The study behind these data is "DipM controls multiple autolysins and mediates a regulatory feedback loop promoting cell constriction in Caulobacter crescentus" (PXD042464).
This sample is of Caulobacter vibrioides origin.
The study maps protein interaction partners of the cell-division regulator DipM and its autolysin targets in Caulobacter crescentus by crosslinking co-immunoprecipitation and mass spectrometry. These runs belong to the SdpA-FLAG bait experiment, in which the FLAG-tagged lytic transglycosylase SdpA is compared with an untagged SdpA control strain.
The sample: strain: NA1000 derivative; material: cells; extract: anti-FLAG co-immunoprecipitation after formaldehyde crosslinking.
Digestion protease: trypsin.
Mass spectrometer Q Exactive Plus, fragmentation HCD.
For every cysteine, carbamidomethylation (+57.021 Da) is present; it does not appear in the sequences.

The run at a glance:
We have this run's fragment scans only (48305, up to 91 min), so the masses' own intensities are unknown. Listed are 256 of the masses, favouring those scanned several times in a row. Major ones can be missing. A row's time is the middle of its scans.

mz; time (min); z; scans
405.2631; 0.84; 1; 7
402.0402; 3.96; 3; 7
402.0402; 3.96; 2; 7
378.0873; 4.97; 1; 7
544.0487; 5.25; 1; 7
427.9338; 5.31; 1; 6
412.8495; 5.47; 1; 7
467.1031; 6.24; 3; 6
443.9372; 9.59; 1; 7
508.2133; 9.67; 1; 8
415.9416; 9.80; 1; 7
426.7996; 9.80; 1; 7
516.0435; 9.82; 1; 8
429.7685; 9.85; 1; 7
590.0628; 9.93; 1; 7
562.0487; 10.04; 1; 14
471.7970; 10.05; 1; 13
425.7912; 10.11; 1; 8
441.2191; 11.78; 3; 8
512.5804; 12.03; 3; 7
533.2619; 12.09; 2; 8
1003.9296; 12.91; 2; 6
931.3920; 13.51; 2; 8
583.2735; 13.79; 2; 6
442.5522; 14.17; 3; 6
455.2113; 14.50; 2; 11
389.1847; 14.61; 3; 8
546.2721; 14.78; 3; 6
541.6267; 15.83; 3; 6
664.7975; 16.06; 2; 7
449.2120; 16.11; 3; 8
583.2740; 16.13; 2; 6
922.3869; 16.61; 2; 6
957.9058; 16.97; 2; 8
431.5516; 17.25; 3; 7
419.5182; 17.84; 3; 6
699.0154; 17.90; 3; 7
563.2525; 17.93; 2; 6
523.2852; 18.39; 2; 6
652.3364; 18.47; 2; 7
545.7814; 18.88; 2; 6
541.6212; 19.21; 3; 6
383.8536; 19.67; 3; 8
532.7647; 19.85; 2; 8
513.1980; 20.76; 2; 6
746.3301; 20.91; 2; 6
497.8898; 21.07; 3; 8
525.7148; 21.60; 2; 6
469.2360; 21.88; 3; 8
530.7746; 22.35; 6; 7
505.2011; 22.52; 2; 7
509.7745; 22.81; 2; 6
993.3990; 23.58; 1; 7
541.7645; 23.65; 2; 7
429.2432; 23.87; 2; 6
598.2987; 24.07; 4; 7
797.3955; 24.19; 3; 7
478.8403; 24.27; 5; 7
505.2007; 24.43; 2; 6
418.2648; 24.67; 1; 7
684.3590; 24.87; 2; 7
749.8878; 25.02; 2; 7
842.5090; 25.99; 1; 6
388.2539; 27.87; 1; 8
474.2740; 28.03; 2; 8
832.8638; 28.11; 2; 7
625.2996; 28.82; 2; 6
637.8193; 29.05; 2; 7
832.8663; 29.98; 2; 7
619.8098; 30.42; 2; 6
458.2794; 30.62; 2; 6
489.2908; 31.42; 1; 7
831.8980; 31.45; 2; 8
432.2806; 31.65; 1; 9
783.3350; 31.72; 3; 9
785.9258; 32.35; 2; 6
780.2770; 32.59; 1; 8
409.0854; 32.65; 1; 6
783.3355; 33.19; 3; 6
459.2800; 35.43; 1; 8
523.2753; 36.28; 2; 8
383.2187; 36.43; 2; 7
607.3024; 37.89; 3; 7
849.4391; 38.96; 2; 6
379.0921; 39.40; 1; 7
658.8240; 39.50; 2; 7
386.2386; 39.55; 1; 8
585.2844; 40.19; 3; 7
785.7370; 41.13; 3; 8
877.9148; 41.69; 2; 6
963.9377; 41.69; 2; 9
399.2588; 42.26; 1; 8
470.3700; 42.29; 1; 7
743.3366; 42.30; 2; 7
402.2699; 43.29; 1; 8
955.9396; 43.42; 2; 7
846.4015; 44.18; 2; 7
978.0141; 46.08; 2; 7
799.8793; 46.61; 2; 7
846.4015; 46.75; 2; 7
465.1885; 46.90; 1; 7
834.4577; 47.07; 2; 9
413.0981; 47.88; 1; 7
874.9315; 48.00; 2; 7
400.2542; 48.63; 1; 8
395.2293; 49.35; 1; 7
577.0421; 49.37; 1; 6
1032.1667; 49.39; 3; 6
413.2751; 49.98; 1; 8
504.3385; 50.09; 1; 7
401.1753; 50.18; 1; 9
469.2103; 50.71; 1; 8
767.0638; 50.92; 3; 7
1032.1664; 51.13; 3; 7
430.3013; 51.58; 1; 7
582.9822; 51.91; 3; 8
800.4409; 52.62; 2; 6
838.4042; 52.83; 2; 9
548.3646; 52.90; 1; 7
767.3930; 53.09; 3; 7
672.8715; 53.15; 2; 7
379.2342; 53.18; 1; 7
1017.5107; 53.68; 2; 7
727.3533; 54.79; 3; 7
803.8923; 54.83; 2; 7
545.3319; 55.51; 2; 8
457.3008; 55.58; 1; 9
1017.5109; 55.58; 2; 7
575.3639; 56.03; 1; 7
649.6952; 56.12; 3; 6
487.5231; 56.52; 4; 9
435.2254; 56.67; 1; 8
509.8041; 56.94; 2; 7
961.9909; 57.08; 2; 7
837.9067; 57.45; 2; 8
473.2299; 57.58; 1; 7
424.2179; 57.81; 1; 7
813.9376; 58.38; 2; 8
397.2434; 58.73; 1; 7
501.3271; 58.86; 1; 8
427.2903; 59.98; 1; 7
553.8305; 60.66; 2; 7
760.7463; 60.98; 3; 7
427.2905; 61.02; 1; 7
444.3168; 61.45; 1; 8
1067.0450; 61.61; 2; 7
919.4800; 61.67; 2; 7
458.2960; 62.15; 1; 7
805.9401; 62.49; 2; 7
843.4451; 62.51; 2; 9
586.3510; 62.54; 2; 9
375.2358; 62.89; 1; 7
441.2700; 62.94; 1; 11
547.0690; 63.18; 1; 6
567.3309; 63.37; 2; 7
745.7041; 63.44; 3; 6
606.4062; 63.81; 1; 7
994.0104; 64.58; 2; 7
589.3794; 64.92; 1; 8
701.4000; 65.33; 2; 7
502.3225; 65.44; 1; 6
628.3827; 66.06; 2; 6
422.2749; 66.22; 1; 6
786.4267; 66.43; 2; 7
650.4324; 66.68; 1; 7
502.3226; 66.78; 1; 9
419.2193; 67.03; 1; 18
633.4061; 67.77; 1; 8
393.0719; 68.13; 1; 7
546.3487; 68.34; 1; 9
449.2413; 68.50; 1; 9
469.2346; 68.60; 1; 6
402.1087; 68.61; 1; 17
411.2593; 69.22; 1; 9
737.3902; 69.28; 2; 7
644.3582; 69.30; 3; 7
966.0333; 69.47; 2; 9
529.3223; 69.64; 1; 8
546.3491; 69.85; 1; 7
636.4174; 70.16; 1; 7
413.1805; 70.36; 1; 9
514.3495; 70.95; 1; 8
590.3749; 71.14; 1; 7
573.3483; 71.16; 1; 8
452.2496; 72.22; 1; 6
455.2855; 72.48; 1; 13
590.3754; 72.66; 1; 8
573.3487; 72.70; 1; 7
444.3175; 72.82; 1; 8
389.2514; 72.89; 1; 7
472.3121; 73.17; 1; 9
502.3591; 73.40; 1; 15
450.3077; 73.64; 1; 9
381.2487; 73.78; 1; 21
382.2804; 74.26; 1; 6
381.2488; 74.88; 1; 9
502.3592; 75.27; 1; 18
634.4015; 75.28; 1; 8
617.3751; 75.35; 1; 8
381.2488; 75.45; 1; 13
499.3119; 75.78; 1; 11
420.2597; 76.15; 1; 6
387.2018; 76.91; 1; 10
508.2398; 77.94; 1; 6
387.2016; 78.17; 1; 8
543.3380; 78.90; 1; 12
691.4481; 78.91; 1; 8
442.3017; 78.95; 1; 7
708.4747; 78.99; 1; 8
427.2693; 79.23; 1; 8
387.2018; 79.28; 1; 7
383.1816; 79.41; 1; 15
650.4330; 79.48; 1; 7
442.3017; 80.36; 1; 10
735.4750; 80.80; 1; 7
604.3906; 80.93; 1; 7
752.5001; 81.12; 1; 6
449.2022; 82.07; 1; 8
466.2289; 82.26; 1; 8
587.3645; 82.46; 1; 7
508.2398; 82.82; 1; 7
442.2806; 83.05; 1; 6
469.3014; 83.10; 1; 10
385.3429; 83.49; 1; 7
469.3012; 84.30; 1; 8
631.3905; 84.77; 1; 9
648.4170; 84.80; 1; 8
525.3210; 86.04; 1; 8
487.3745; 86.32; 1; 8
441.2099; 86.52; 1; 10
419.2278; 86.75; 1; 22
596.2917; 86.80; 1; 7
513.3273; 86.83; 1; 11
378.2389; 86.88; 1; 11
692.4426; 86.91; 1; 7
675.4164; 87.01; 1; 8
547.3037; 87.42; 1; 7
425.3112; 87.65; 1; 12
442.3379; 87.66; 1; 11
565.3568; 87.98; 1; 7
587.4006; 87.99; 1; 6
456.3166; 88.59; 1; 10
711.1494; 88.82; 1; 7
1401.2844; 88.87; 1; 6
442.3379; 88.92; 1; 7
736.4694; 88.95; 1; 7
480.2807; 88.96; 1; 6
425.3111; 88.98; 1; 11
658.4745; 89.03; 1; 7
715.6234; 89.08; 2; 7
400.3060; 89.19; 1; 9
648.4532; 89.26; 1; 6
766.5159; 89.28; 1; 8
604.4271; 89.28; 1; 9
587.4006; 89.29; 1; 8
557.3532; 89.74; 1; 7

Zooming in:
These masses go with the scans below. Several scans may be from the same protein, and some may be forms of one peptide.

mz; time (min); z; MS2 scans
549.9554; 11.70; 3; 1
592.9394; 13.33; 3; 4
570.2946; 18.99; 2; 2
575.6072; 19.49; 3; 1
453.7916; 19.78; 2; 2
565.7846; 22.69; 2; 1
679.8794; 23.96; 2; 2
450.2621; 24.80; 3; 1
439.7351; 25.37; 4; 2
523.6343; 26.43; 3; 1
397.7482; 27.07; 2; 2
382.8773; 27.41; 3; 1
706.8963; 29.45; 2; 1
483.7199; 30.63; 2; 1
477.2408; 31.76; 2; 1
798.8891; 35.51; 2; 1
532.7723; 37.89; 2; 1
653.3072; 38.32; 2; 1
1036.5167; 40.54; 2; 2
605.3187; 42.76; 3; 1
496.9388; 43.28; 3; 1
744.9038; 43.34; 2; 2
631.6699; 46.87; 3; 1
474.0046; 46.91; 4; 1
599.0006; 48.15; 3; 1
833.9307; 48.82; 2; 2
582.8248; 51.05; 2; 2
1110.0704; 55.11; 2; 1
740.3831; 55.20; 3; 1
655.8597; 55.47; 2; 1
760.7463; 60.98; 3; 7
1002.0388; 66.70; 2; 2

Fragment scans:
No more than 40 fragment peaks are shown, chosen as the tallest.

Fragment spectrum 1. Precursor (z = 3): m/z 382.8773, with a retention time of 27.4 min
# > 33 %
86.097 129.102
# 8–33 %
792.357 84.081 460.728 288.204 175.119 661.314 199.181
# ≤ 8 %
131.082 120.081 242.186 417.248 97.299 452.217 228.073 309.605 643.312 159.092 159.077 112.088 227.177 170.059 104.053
Annotated peaks: y1 = 175.119, y2 = 288.204, y3 = 417.248, y5 = 661.314, y6 = 792.357, y7^2 = 460.728, b2 = 227.177, y5-18 = 643.312, y7-17^2 = 452.217, a2 = 199.181, internal LK = 242.186, imm(K-17) = 84.081, imm(L/I) = 86.097, imm(M) = 104.053, imm(R-17) = 112.088
Likeliest peptide: LLKMEDELR [confident, 99%]
Protein: Chaperone protein ClpB (clpB, Q9A9T4)

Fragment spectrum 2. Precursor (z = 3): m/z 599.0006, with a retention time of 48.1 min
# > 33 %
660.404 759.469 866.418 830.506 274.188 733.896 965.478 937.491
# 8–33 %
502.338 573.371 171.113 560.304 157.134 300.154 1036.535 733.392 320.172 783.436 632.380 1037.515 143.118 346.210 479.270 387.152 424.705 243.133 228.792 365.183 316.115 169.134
Annotated peaks: y4 = 502.338, y5 = 573.371, y6 = 660.404, y7 = 759.469, y8 = 830.506, b2 = 320.172, b8 = 866.418, b9 = 965.478, b10 = 1036.535, b8-18^2 = 424.705, a9 = 937.491, internal VA-28 = 143.118, internal VA = 171.113
Likeliest peptide: YRPFGSTGVAVSALTLR [probable, 90%]
Protein: Aldo-keto reductase family protein (CCNA_02590, A0A0H3C9H2)

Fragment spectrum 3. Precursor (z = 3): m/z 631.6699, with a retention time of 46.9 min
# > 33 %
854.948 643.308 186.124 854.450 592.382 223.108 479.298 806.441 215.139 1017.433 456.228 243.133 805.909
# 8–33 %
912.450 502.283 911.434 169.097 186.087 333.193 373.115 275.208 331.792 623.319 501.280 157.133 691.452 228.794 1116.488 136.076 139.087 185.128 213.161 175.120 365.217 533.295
Annotated peaks: y2 = 275.208, y4 = 479.298, y5 = 592.382, y6 = 691.452, y9^2 = 533.295, y14^2 = 805.909, y15^2 = 854.450, b2 = 186.124, b2-17 = 169.097, internal GFK = 333.193, internal PPGL = 365.217, internal PPGLYD = 643.308, imm(Y) = 136.076, y15^2 isotope = 854.948
Likeliest peptide: GKPPGLYDMQDVLGFKK [probable, 90%]
Protein: 4-hydroxy-tetrahydrodipicolinate reductase (dapB, Q9A2L1)

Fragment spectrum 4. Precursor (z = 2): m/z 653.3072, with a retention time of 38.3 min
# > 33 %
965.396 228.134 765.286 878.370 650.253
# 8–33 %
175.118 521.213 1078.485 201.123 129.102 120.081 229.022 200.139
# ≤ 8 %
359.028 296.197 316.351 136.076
Annotated peaks: y1 = 175.118, y4 = 521.213, y5 = 650.253, y6 = 765.286, y7 = 878.370, y8 = 965.396, y9 = 1078.485, b3 = 228.134, a3 = 200.139, internal LS = 201.123
Likeliest peptide: GGLLSLDEACDR [confident, 99%]
Protein: CtrA inhibitory protein SciP (sciP, A0A0H3C507)

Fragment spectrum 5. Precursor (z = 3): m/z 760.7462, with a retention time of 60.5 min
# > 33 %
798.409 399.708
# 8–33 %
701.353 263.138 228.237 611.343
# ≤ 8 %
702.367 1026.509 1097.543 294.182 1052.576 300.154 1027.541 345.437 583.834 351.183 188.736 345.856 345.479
Annotated peaks: y6 = 701.353, y6^2 = 351.183, y7 = 798.409, y7^2 = 399.708, y9 = 1026.509, y10 = 1097.543, b2 = 263.138, b11-18 = 1052.576, internal LAD = 300.154, internal PLTLAD = 611.343
Likeliest peptide: YVIGPTGAPLTLADLPPAETQR [possible, 60%]
Protein: CtrA inhibitory protein SciP (sciP, A0A0H3C507), if the peptide is right

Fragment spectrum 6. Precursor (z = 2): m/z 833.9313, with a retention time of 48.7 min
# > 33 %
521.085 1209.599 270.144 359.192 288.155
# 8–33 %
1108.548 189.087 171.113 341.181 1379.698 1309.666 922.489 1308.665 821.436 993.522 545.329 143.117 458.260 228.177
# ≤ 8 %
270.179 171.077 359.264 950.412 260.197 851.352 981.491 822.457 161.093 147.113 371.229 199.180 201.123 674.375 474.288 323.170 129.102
Annotated peaks: y1 = 147.113, y2 = 260.197, y3 = 359.264, y4 = 474.288, y5 = 545.329, y6 = 674.375, y7 = 821.436, y8 = 922.489, y9 = 993.522, y10 = 1108.548, y11 = 1209.599, y12 = 1308.665, y13 = 1379.698, b2 = 189.087, b3 = 288.155, b4 = 359.192, b5 = 458.260, y1-18 = 129.102, b2-18 = 171.077, b3-18 = 270.144, b4-18 = 341.181, a2 = 161.093, internal VA-28 = 143.117, internal VA = 171.113, internal TV = 201.123, internal VAV = 270.179, internal TVAV = 371.229, y12 isotope = 1309.666
Likeliest peptide: STVAVTDATFEADVLK [confident, 99%]
Protein: Thioredoxin (CCNA_03653, A0A0H3CDN9)

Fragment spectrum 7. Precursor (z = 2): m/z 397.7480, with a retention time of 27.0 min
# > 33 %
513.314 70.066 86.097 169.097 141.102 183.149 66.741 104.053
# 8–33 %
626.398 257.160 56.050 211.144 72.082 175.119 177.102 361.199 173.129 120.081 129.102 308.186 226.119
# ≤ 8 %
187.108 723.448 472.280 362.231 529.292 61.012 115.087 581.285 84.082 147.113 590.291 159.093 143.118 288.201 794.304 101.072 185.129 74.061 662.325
Annotated peaks: y1 = 175.119, y2 = 288.201, y4 = 513.314, y4^2 = 257.160, y5 = 626.398, y6 = 723.448, y6^2 = 362.231, b2 = 169.097, a2 = 141.102, internal PL-28 = 183.149, internal PL = 211.144, internal PQ = 226.119, imm(P) = 70.066, imm(L/I) = 86.097, imm(Q) = 101.072
Likeliest peptide: APLPQLR [probable, 95%]
Protein: Tat pathway signal sequence domain protein (CCNA_03909, A0A0H3ID02)

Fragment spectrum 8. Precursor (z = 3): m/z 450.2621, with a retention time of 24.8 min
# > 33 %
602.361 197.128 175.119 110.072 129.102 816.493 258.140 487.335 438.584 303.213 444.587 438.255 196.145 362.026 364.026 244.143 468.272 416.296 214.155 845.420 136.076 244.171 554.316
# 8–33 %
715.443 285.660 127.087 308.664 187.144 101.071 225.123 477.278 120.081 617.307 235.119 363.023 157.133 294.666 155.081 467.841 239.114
Annotated peaks: y1 = 175.119, y2 = 303.213, y3 = 416.296, y4 = 487.335, y4^2 = 244.171, y5 = 602.361, y6 = 715.443, y7 = 816.493, y8^2 = 477.278, y10^2 = 554.316, y8-18^2 = 468.272, b2-17 = 225.123, b5-18^2 = 258.140, b6-17 = 617.307, b6-18^2 = 308.664, b8-17 = 845.420, a1 = 101.071, a2 = 214.155, parent-17^3 = 444.587, internal GP-28 = 127.087, internal GP = 155.081, internal PH = 235.119, internal HT = 239.114, imm(H) = 110.072
Likeliest peptide: QLGPHTLDALKR [confident, 99%]
Protein: Aldo-keto reductase family protein (CCNA_02590, A0A0H3C9H2)

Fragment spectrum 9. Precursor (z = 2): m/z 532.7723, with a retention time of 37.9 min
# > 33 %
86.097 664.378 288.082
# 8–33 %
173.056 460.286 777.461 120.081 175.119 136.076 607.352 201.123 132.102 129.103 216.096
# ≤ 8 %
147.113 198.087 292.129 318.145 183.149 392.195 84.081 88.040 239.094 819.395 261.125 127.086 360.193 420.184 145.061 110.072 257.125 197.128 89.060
Annotated peaks: y1 = 175.119, y4 = 460.286, y5 = 607.352, y6 = 664.378, y7 = 777.461, b2 = 173.056, b3 = 288.082, a1 = 88.040, a2 = 145.061, internal GFS = 292.129, imm(L/I) = 86.097, imm(F) = 120.081
Likeliest peptide: DGDIGFSVVR [confident, 99%]
Protein: 4-hydroxy-tetrahydrodipicolinate reductase (dapB, Q9A2L1)

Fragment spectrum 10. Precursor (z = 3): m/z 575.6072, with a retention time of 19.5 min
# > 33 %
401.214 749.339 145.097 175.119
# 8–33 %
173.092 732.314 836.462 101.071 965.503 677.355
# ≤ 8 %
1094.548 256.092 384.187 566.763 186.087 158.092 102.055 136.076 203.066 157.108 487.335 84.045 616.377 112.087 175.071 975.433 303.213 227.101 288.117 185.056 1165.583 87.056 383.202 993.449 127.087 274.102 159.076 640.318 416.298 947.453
Annotated peaks: y1 = 175.119, y2 = 303.213, y3 = 416.298, y4 = 487.335, y5 = 616.377, y7 = 836.462, y8 = 965.503, y9 = 1094.548, y10 = 1165.583, y11^2 = 640.318, b2 = 173.092, b3 = 288.117, y1-18 = 157.108, y1-17 = 158.092, a2 = 145.097, internal ADS-18 = 256.092, internal ADS = 274.102, imm(E-18) = 84.045, imm(N) = 87.056, imm(E) = 102.055, imm(R-17) = 112.087, imm(Y) = 136.076
Likeliest peptide: TADSANAEEGYEALKR [confident, 99%]
Protein: Chaperone protein ClpB (clpB, Q9A9T4)
Probable co-eluting peptide: RGFAAMDPER [z=2] - y3 = 401.214, b7 = 749.339, b9 = 975.433, y9 = 993.449

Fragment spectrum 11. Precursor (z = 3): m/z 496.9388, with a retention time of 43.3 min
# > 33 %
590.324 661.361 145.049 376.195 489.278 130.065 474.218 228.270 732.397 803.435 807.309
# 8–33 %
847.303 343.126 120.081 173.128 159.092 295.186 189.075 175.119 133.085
Annotated peaks: y1 = 175.119, y3 = 376.195, y4 = 489.278, y5 = 590.324, y6 = 661.361, y7 = 732.397, y8 = 803.435, b5 = 474.218, a2 = 173.128
Likeliest peptide: ISDSAIVAAATLSNR [confident, 99%]
Protein: Chaperone protein ClpB (clpB, Q9A9T4)

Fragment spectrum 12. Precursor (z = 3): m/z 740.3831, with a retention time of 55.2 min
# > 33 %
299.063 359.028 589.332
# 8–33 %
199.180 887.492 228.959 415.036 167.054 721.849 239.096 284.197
Annotated peaks: y5 = 589.332, y9 = 887.492, b3 = 284.197, a2 = 199.180
Likeliest peptide: LIGAPPGYVGYDEGGALTEAIR [possible, 60%]
Protein: Chaperone protein ClpB (clpB, Q9A9T4), if the peptide is right

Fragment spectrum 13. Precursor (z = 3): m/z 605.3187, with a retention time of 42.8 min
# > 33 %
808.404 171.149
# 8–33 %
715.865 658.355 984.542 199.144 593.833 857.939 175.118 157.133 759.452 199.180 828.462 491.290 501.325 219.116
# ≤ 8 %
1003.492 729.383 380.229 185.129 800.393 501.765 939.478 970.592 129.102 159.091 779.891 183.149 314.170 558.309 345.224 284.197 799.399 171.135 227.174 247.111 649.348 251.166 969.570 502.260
Annotated peaks: y1 = 175.118, y4 = 501.325, y4^2 = 251.166, y9^2 = 501.765, y10^2 = 558.309, y11^2 = 593.833, y12^2 = 658.355, y13^2 = 715.865, y14^2 = 779.891, y15^2 = 808.404, y16^2 = 857.939, b2 = 199.144, y12-18^2 = 649.348, y15-18^2 = 799.399, a2 = 171.149, internal AL-28 = 157.133, internal AL = 185.129, internal EAL = 314.170
Likeliest peptide: VVGQDEALEAVSDAVRR [confident, 99%]
Protein: Chaperone protein ClpB (clpB, Q9A9T4)

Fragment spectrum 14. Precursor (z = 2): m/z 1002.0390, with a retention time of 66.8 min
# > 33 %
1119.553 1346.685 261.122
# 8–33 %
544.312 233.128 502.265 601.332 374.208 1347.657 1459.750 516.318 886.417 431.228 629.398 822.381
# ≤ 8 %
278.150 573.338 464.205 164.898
Annotated peaks: y4 = 464.205, y8 = 822.381, y11 = 1119.553, y14 = 1346.685, y15 = 1459.750, b5 = 544.312, a5 = 516.318, internal PY-28 = 233.128, internal PY = 261.122, internal LPY = 374.208, internal GLPY = 431.228, internal PYLGA = 502.265, internal PYLGAV = 601.332
Likeliest peptide: LGLPYLGAVPSLGTTVDDSK [probable, 90%]
Protein: non-specific protein-tyrosine kinase (CCNA_00163, A0A0H3C4L4)

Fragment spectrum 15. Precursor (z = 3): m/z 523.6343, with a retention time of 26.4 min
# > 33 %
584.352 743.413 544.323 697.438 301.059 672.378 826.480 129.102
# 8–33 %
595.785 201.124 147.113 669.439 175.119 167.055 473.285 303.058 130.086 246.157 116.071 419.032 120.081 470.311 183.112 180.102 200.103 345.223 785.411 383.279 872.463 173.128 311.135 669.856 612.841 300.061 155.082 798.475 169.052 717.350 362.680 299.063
Annotated peaks: y1 = 175.119, y2 = 246.157, y3 = 345.223, y4 = 473.285, y5 = 544.323, y6 = 672.378, y7 = 743.413, y8 = 872.463, b3 = 383.279, b4 = 470.311, b5 = 584.352, b6 = 697.438, b7 = 826.480, b11^2 = 612.841, a6 = 669.439, internal IS-28 = 173.128, internal IS-18 = 183.112, internal AQ = 200.103, internal IS = 201.124
Likeliest peptide: RIISNLEAQAQVAR [confident, 99%]
Protein: non-specific protein-tyrosine kinase (CCNA_00163, A0A0H3C4L4)

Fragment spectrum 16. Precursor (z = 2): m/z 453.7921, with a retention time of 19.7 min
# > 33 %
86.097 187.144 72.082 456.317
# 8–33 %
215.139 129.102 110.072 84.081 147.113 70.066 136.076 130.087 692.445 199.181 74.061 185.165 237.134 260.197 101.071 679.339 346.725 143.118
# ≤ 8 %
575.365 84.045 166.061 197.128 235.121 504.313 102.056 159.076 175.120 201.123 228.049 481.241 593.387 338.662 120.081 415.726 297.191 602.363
Annotated peaks: y1 = 147.113, y2 = 260.197, y4 = 456.317, y5^2 = 297.191, y6 = 692.445, y6^2 = 346.725, b2 = 215.139, y1-18 = 129.102, y1-17 = 130.087, b2-18 = 197.128, a1 = 74.061, a2 = 187.144, internal HP = 235.121, internal VH = 237.134, imm(P) = 70.066, imm(V) = 72.082, imm(K-17) = 84.081, imm(L/I) = 86.097, imm(H) = 110.072
Likeliest peptide: TIVHPVLK [confident, 99%]
Protein: Small ribosomal subunit protein uS17 (rpsQ, B8H4E3)

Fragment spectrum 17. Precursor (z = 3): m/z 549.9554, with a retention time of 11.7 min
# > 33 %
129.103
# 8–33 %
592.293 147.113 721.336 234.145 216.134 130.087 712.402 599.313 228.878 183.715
Annotated peaks: y1 = 147.113, y2 = 234.145, y6 = 592.293, y7 = 721.336, b5 = 599.313, b6 = 712.402, y1-18 = 129.103, y1-17 = 130.087, y2-18 = 216.134
Likeliest peptide: IEREALSKETDAASK [probable, 90%]
Protein: Chaperone protein ClpB (clpB, Q9A9T4)

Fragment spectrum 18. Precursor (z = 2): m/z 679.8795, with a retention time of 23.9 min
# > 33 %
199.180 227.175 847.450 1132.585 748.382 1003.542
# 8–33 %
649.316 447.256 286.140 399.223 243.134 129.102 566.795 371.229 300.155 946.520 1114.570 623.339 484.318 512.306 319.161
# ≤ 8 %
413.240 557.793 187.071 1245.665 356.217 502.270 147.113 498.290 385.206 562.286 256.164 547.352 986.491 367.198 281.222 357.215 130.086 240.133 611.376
Annotated peaks: y1 = 147.113, y3 = 319.161, y4 = 447.256, y5 = 562.286, y6 = 649.316, y7 = 748.382, y8 = 847.450, y9 = 946.520, y10 = 1003.542, y10^2 = 502.270, y11 = 1132.585, y11^2 = 566.795, y12 = 1245.665, y12^2 = 623.339, b2 = 227.175, b3 = 356.217, b4 = 413.240, b5 = 512.306, b6 = 611.376, y1-18 = 129.102, y1-17 = 130.086, y11-18 = 1114.570, y11-18^2 = 557.793, a2 = 199.180, internal EG = 187.071, internal LE = 243.134, internal GVV = 256.164, internal EGV = 286.140, internal LEG = 300.155, internal EGVV = 385.206, internal LEGV = 399.223
Likeliest peptide: ILEGVVVSDKGDK [confident, 99%]
Protein: Small ribosomal subunit protein uS17 (rpsQ, B8H4E3)

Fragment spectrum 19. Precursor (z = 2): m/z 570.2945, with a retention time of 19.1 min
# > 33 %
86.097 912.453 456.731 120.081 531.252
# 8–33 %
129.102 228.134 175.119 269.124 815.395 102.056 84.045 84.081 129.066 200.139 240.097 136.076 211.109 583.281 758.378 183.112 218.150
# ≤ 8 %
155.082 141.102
Annotated peaks: y1 = 175.119, y5 = 531.252, y7 = 758.378, y8 = 815.395, y9 = 912.453, y9^2 = 456.731, b2 = 228.134, b2-17 = 211.109, a2 = 200.139, internal PG = 155.082, internal NPG = 269.124, imm(L/I) = 86.097
Likeliest peptide: INPGNIGSPDR [confident, 99%]
Protein: 4-hydroxy-3-methylbut-2-en-1-yl diphosphate synthase (flavodoxin) (ispG, Q9A9W0)

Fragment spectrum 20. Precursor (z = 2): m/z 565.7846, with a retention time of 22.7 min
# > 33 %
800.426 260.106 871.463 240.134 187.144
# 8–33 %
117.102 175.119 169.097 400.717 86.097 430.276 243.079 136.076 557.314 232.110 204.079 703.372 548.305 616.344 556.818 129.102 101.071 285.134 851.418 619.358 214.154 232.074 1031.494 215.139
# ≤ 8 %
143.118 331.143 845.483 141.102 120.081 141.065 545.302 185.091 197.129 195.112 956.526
Annotated peaks: y1 = 175.119, y4 = 430.276, y5 = 545.302, y6 = 616.344, y7 = 703.372, y8 = 800.426, y8^2 = 400.717, y9 = 871.463, y10 = 1031.494, b2 = 260.106, b3 = 331.143, a2 = 232.110, internal AP-28 = 141.102, internal AP = 169.097, internal PS = 185.091, internal CA-28 = 204.079, internal CA = 232.074, imm(L/I) = 86.097
Likeliest peptide: VCAPSADALAR [confident, 99%]
Protein: Magnesium transporter MgtE intracellular domain-containing protein (CCNA_02138, A0A0H3C9Y2)

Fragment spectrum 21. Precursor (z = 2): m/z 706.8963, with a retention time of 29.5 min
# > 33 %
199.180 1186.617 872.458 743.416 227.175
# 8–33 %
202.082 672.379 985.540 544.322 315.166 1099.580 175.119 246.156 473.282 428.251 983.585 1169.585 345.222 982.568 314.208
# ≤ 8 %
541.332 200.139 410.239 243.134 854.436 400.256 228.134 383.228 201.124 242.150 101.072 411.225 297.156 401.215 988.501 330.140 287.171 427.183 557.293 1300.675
Relative to scan 15, the neutral mass is about 156.10 Da lighter. The peaks in common include scan 15's y1, y2, y3, y4, y5, y6, y7 and y8. Shifted by that mass: scan 15's b3 to 227.175 (b2 here), b4 to 314.208 (b3 here), b5 to 428.251 (b4 here), b6 to 541.332 (b5 here).
Annotated peaks: y1 = 175.119, y2 = 246.156, y3 = 345.222, y4 = 473.282, y5 = 544.322, y6 = 672.379, y7 = 743.416, y8 = 872.458, y9 = 985.540, y10 = 1099.580, y11 = 1186.617, b2 = 227.175, b3 = 314.208, b4 = 428.251, b5 = 541.332, y11-17 = 1169.585, b4-18 = 410.239, b4-17 = 411.225, a2 = 199.180, a4 = 400.256, internal NL-28 = 200.139, internal IS = 201.124, internal SN = 202.082, internal NL = 228.134, internal LE = 243.134, internal ISN-18 = 297.156, internal ISN = 315.166, imm(Q) = 101.072
Likeliest peptide: IISNLEAQAQVAR [confident, 99%]
Protein: non-specific protein-tyrosine kinase (CCNA_00163, A0A0H3C4L4)

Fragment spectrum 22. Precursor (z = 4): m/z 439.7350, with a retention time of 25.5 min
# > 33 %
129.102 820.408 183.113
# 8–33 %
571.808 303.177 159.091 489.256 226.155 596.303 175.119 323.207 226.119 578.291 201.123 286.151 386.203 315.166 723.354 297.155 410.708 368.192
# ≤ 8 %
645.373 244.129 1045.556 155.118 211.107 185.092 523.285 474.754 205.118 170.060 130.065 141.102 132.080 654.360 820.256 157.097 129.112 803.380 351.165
Annotated peaks: y1 = 175.119, y2 = 303.177, y3 = 489.256, y5 = 723.354, y6 = 820.408, y6^2 = 410.708, y7^2 = 474.754, y8 = 1045.556, y8^2 = 523.285, y9^2 = 571.808, y2-17 = 286.151, y6-17 = 803.380, b2-18 = 211.107, b6-18 = 596.303, a2 = 201.123, internal PS-28 = 157.097, internal PS = 185.092, internal PK = 226.155, internal DK = 244.129, internal ADK = 315.166, internal PPK = 323.207, internal ADKA = 386.203, internal PPKPSF = 654.360, imm(R) = 129.112, imm(W) = 159.091
Likeliest peptide: EVADKAPPKPSFWQR [confident, 99%]
Protein: Aldo-keto reductase family protein (CCNA_02590, A0A0H3C9H2)

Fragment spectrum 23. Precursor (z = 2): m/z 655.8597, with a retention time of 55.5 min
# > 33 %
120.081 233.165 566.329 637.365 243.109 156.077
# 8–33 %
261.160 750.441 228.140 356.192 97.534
Annotated peaks: y1 = 156.077, y2 = 243.109, y3 = 356.192, y5 = 566.329, y6 = 637.365, b2 = 261.160, a2 = 233.165, imm(F) = 120.081
Likeliest peptide: LFDGQLAPLISH [confident, 99%]
Protein: Beta-lactamase repressor (CCNA_01578, A0A0H3C9S9)

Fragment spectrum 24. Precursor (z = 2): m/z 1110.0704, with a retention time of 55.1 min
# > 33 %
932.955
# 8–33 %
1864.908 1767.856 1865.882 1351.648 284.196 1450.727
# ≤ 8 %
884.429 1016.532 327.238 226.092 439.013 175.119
Annotated peaks: y1 = 175.119, y10 = 1016.532, y13 = 1351.648, y14 = 1450.727, y17 = 1767.856, y17^2 = 884.429, y18 = 1864.908, y18^2 = 932.955, b3 = 284.196
Likeliest peptide: LIGAPPGYVGYDEGGALTEAIR [probable, 90%]
Protein: Chaperone protein ClpB (clpB, Q9A9T4)

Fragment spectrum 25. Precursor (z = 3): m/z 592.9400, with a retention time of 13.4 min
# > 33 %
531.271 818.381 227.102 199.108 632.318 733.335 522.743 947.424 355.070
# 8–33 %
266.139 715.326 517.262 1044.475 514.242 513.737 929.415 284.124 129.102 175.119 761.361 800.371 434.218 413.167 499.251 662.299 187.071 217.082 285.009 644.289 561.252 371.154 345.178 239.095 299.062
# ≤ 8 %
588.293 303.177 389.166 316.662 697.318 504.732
Annotated peaks: y1 = 175.119, y2 = 303.177, y3 = 434.218, y4 = 531.271, y4^2 = 266.139, y5 = 632.318, y5^2 = 316.662, y6 = 761.361, y7 = 818.381, y8 = 947.424, y9 = 1044.475, y9^2 = 522.743, b2 = 217.082, b3 = 345.178, b5 = 561.252, b6 = 662.299, b7 = 733.335, y4-17 = 514.242, y7-18 = 800.371, y8-18 = 929.415, y9-18^2 = 513.737, b6-18 = 644.289, b7-18 = 715.326, internal EG = 187.071, internal TP = 199.108, internal PE = 227.102, internal PEG = 284.124, internal TDTA = 389.166, internal PEGE = 413.167
Likeliest peptide: TDKTDTAPEGETPMQR [confident, 99%]
Protein: Uncharacterized protein (CCNA_01079, A0A0H3C8K8)

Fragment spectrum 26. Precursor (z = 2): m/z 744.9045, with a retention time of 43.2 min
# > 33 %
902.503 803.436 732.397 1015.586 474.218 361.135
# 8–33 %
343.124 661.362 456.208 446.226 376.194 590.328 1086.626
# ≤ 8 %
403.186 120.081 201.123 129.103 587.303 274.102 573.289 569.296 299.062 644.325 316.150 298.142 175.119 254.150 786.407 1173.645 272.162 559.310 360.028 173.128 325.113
Same neutral mass as scan 11, at another charge and at about the same time. The peaks in common include that scan's b5, y1, y3, y5, y6, y7 and y8.
Annotated peaks: y1 = 175.119, y3 = 376.194, y5 = 590.328, y6 = 661.362, y7 = 732.397, y8 = 803.436, y9 = 902.503, y10 = 1015.586, y11 = 1086.626, b2 = 201.123, b3 = 316.150, b4 = 403.186, b5 = 474.218, b6 = 587.303, y8-17 = 786.407, b3-18 = 298.142, b5-18 = 456.208, b6-18 = 569.296, a2 = 173.128, a5 = 446.226, a6 = 559.310, internal SAI-18 = 254.150, internal SAI = 272.162, internal DSA = 274.102, internal SDSA = 361.135
Likeliest peptide: ISDSAIVAAATLSNR [confident, 99%]
Protein: Chaperone protein ClpB (clpB, Q9A9T4)

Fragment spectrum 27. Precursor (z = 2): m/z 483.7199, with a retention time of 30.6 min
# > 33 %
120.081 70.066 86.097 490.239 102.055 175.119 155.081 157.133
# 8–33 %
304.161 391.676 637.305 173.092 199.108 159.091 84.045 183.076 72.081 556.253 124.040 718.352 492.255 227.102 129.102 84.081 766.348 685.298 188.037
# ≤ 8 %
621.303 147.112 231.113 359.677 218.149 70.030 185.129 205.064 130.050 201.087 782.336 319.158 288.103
Annotated peaks: y1 = 175.119, y2 = 304.161, y3 = 490.239, y4 = 637.305, y4^2 = 319.158, y5 = 766.348, b2 = 201.087, b2-18 = 183.076, a1 = 102.055, a2 = 173.092, imm(E-18) = 84.045, imm(F) = 120.081, imm(W) = 159.091
Likeliest peptide: EAEFWER [confident, 99%]
Protein: Octaprenyl diphosphate synthase (CCNA_02198, A0A0H3C986)

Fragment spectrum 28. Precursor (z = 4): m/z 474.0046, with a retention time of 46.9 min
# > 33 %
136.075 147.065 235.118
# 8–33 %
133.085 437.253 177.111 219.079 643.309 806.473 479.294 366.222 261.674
Annotated peaks: y4 = 479.294, y7 = 806.473, b5 = 437.253, b3-18^2 = 133.085, internal PPGLYD = 643.309, imm(Y) = 136.075
Likeliest peptide: GKPPGLYDMQDVLGFKK [possible, 60%]
Protein: 4-hydroxy-tetrahydrodipicolinate reductase (dapB, Q9A2L1), if the peptide is right

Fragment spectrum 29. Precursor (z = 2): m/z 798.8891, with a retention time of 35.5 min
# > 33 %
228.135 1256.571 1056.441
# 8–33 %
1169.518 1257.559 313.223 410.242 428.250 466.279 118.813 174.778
Against scan 4, the neutral mass is about 291.16 Da heavier. The peaks in common include that scan's b3. Shifted by that mass: scan 4's y1 to 466.279 (y3 here), y6 to 1056.441 (y8 here), y7 to 1169.518 (y9 here), y8 to 1256.571 (y10 here).
Annotated peaks: y3 = 466.279, y8 = 1056.441, y9 = 1169.518, y10 = 1256.571, b3 = 228.135, b5 = 428.250, b5-18 = 410.242
Likeliest peptide: GGLLSLDEACDRYK [probable, 90%]
Protein: CtrA inhibitory protein SciP (sciP, A0A0H3C507)

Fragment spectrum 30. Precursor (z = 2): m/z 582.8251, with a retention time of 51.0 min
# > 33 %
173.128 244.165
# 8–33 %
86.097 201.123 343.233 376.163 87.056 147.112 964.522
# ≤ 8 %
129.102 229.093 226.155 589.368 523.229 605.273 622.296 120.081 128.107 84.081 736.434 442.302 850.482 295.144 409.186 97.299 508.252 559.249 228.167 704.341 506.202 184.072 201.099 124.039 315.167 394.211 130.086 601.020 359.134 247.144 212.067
Annotated peaks: y1 = 147.112, y2 = 244.165, y3 = 343.233, y4 = 442.302, y5 = 589.368, y6 = 736.434, y7 = 850.482, y8 = 964.522, b2 = 201.123, b3 = 315.167, y1-18 = 129.102, y1-17 = 130.086, y2-18 = 226.155, b5-17 = 559.249, a2 = 173.128, internal NN-28 = 201.099, internal NN = 229.093, internal FV = 247.144, internal FF = 295.144, internal NNF = 376.163, internal FFV = 394.211, internal NFF = 409.186, internal NFFV = 508.252, internal NNFF = 523.229, imm(K-17) = 84.081, imm(L/I) = 86.097, imm(N) = 87.056, imm(F) = 120.081
Likeliest peptide: SINNFFVVPK [confident, 99%]
Protein: Aspartyl/glutamyl-tRNA(Asn/Gln) amidotransferase subunit C (gatC, B8GZJ6)

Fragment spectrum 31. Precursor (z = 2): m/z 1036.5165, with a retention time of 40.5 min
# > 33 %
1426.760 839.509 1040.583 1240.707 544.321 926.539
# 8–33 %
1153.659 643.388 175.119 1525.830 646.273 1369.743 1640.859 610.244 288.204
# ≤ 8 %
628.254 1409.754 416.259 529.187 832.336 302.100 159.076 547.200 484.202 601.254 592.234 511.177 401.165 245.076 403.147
Annotated peaks: y1 = 175.119, y2 = 288.204, y3 = 416.259, y4 = 544.321, y5 = 643.388, y7 = 839.509, y8 = 926.539, y9 = 1040.583, y10 = 1153.659, y11 = 1240.707, y12 = 1369.743, y13 = 1426.760, y14 = 1525.830, y15 = 1640.859, b6 = 547.200, b7 = 646.273, b9 = 832.336, b6-18 = 529.187, b7-18 = 628.254, internal TG = 159.076, internal ED = 245.076, internal GED = 302.100, internal GEDV = 401.165, internal TGED = 403.147
Likeliest peptide: GSTGEDVGESLNSPVVQQLR [confident, 99%]
Protein: non-specific protein-tyrosine kinase (CCNA_00163, A0A0H3C4L4)

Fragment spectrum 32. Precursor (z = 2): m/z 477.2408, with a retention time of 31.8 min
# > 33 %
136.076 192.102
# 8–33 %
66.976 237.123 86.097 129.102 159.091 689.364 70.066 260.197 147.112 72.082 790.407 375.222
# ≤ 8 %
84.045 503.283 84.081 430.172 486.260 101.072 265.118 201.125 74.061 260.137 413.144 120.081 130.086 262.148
Annotated peaks: y1 = 147.112, y2 = 260.197, y3 = 375.222, y4 = 503.283, y5 = 689.364, y6 = 790.407, b2 = 265.118, y1-18 = 129.102, y1-17 = 130.086, y4-17 = 486.260, a2 = 237.123, internal WQD = 430.172, imm(T) = 74.061, imm(Q-17) = 84.045, imm(K-17) = 84.081, imm(L/I) = 86.097, imm(Q) = 101.072, imm(Y) = 136.076, imm(W) = 159.091
Likeliest peptide: YTWQDLK [confident, 99%]
Protein: Acyl-CoA dehydrogenase, short-chain specific (CCNA_01369, A0A0H3C7X5)

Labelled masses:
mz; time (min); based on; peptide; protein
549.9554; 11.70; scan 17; IEREALSKETDAASK; clpB
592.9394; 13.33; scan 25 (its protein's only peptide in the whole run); TDKTDTAPEGETPMQR; Uncharacterized protein (A0A0H3C8K8) (rests on one peptide)
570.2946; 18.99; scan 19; INPGNIGSPDR; ispG
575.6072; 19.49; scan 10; TADSANAEEGYEALKR; clpB
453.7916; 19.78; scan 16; TIVHPVLK; rpsQ
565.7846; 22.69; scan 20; VCAPSADALAR; Magnesium transporter MgtE intracellular domain-containing protein (A0A0H3C9Y2)
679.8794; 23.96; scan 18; ILEGVVVSDKGDK; rpsQ
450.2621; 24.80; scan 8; QLGPHTLDALKR; Aldo-keto reductase family protein (A0A0H3C9H2)
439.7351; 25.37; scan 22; EVADKAPPKPSFWQR; Aldo-keto reductase family protein (A0A0H3C9H2)
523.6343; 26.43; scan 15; RIISNLEAQAQVAR; non-specific protein-tyrosine kinase (A0A0H3C4L4)
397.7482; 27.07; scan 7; APLPQLR; Tat pathway signal sequence domain protein (A0A0H3ID02)
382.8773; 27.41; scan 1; LLKMEDELR; clpB
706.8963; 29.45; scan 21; IISNLEAQAQVAR; non-specific protein-tyrosine kinase (A0A0H3C4L4)
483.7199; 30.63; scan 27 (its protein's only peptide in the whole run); EAEFWER; Octaprenyl diphosphate synthase (A0A0H3C986) (rests on one peptide)
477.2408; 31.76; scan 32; YTWQDLK; Acyl-CoA dehydrogenase, short-chain specific (A0A0H3C7X5)
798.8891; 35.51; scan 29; GGLLSLDEACDRYK; sciP
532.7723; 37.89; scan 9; DGDIGFSVVR; dapB
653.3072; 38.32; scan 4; GGLLSLDEACDR; sciP
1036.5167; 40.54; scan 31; GSTGEDVGESLNSPVVQQLR; non-specific protein-tyrosine kinase (A0A0H3C4L4)
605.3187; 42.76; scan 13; VVGQDEALEAVSDAVRR; clpB
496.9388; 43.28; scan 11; ISDSAIVAAATLSNR; clpB
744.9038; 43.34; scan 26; ISDSAIVAAATLSNR; clpB
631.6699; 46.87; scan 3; GKPPGLYDMQDVLGFKK; dapB
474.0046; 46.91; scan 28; GKPPGLYDMQDVLGFKK (uncertain); dapB, if the peptide is right
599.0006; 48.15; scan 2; YRPFGSTGVAVSALTLR; Aldo-keto reductase family protein (A0A0H3C9H2)
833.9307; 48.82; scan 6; STVAVTDATFEADVLK; Thioredoxin (A0A0H3CDN9)
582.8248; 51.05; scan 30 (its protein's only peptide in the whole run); SINNFFVVPK; gatC (rests on one peptide)
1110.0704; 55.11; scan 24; LIGAPPGYVGYDEGGALTEAIR; clpB
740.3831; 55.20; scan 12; LIGAPPGYVGYDEGGALTEAIR (uncertain); clpB, if the peptide is right
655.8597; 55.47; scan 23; LFDGQLAPLISH; Beta-lactamase repressor (A0A0H3C9S9)
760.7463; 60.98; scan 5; YVIGPTGAPLTLADLPPAETQR (uncertain); sciP, if the peptide is right
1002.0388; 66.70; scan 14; LGLPYLGAVPSLGTTVDDSK; non-specific protein-tyrosine kinase (A0A0H3C4L4)

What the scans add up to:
- Scans 1, 10, 11, 13, 17, 24 and 26: 6 peptides of Chaperone protein ClpB (clpB, Q9A9T4). These scans cover residues 148-163, 365-379, 424-438, 557-565, 568-584 and 644-665 of its 859 residues. Scan 12 may belong here too.
- Scans 2, 8 and 22: 3 peptides of Aldo-keto reductase family protein (CCNA_02590, A0A0H3C9H2). These scans cover residues 3-19, 83-94 and 197-211 of its 296 residues.
- Scans 3 and 9: 2 peptides of 4-hydroxy-tetrahydrodipicolinate reductase (dapB, Q9A2L1). These scans cover residues 188-197 and 241-257 of its 257 residues. Scan 28 may belong here too.
- Scans 4 and 29: 2 peptides of CtrA inhibitory protein SciP (sciP, A0A0H3C507). These scans cover residues 50-63 of its 93 residues. Scan 5 may belong here too.
- Scans 14, 15, 21 and 31: 4 peptides of non-specific protein-tyrosine kinase (CCNA_00163, A0A0H3C4L4). These scans cover residues 290-309, 353-366 and 484-503 of its 739 residues.
- Scans 16 and 18: 2 peptides of Small ribosomal subunit protein uS17 (rpsQ, B8H4E3). These scans cover residues 5-17 and 26-33 of its 79 residues.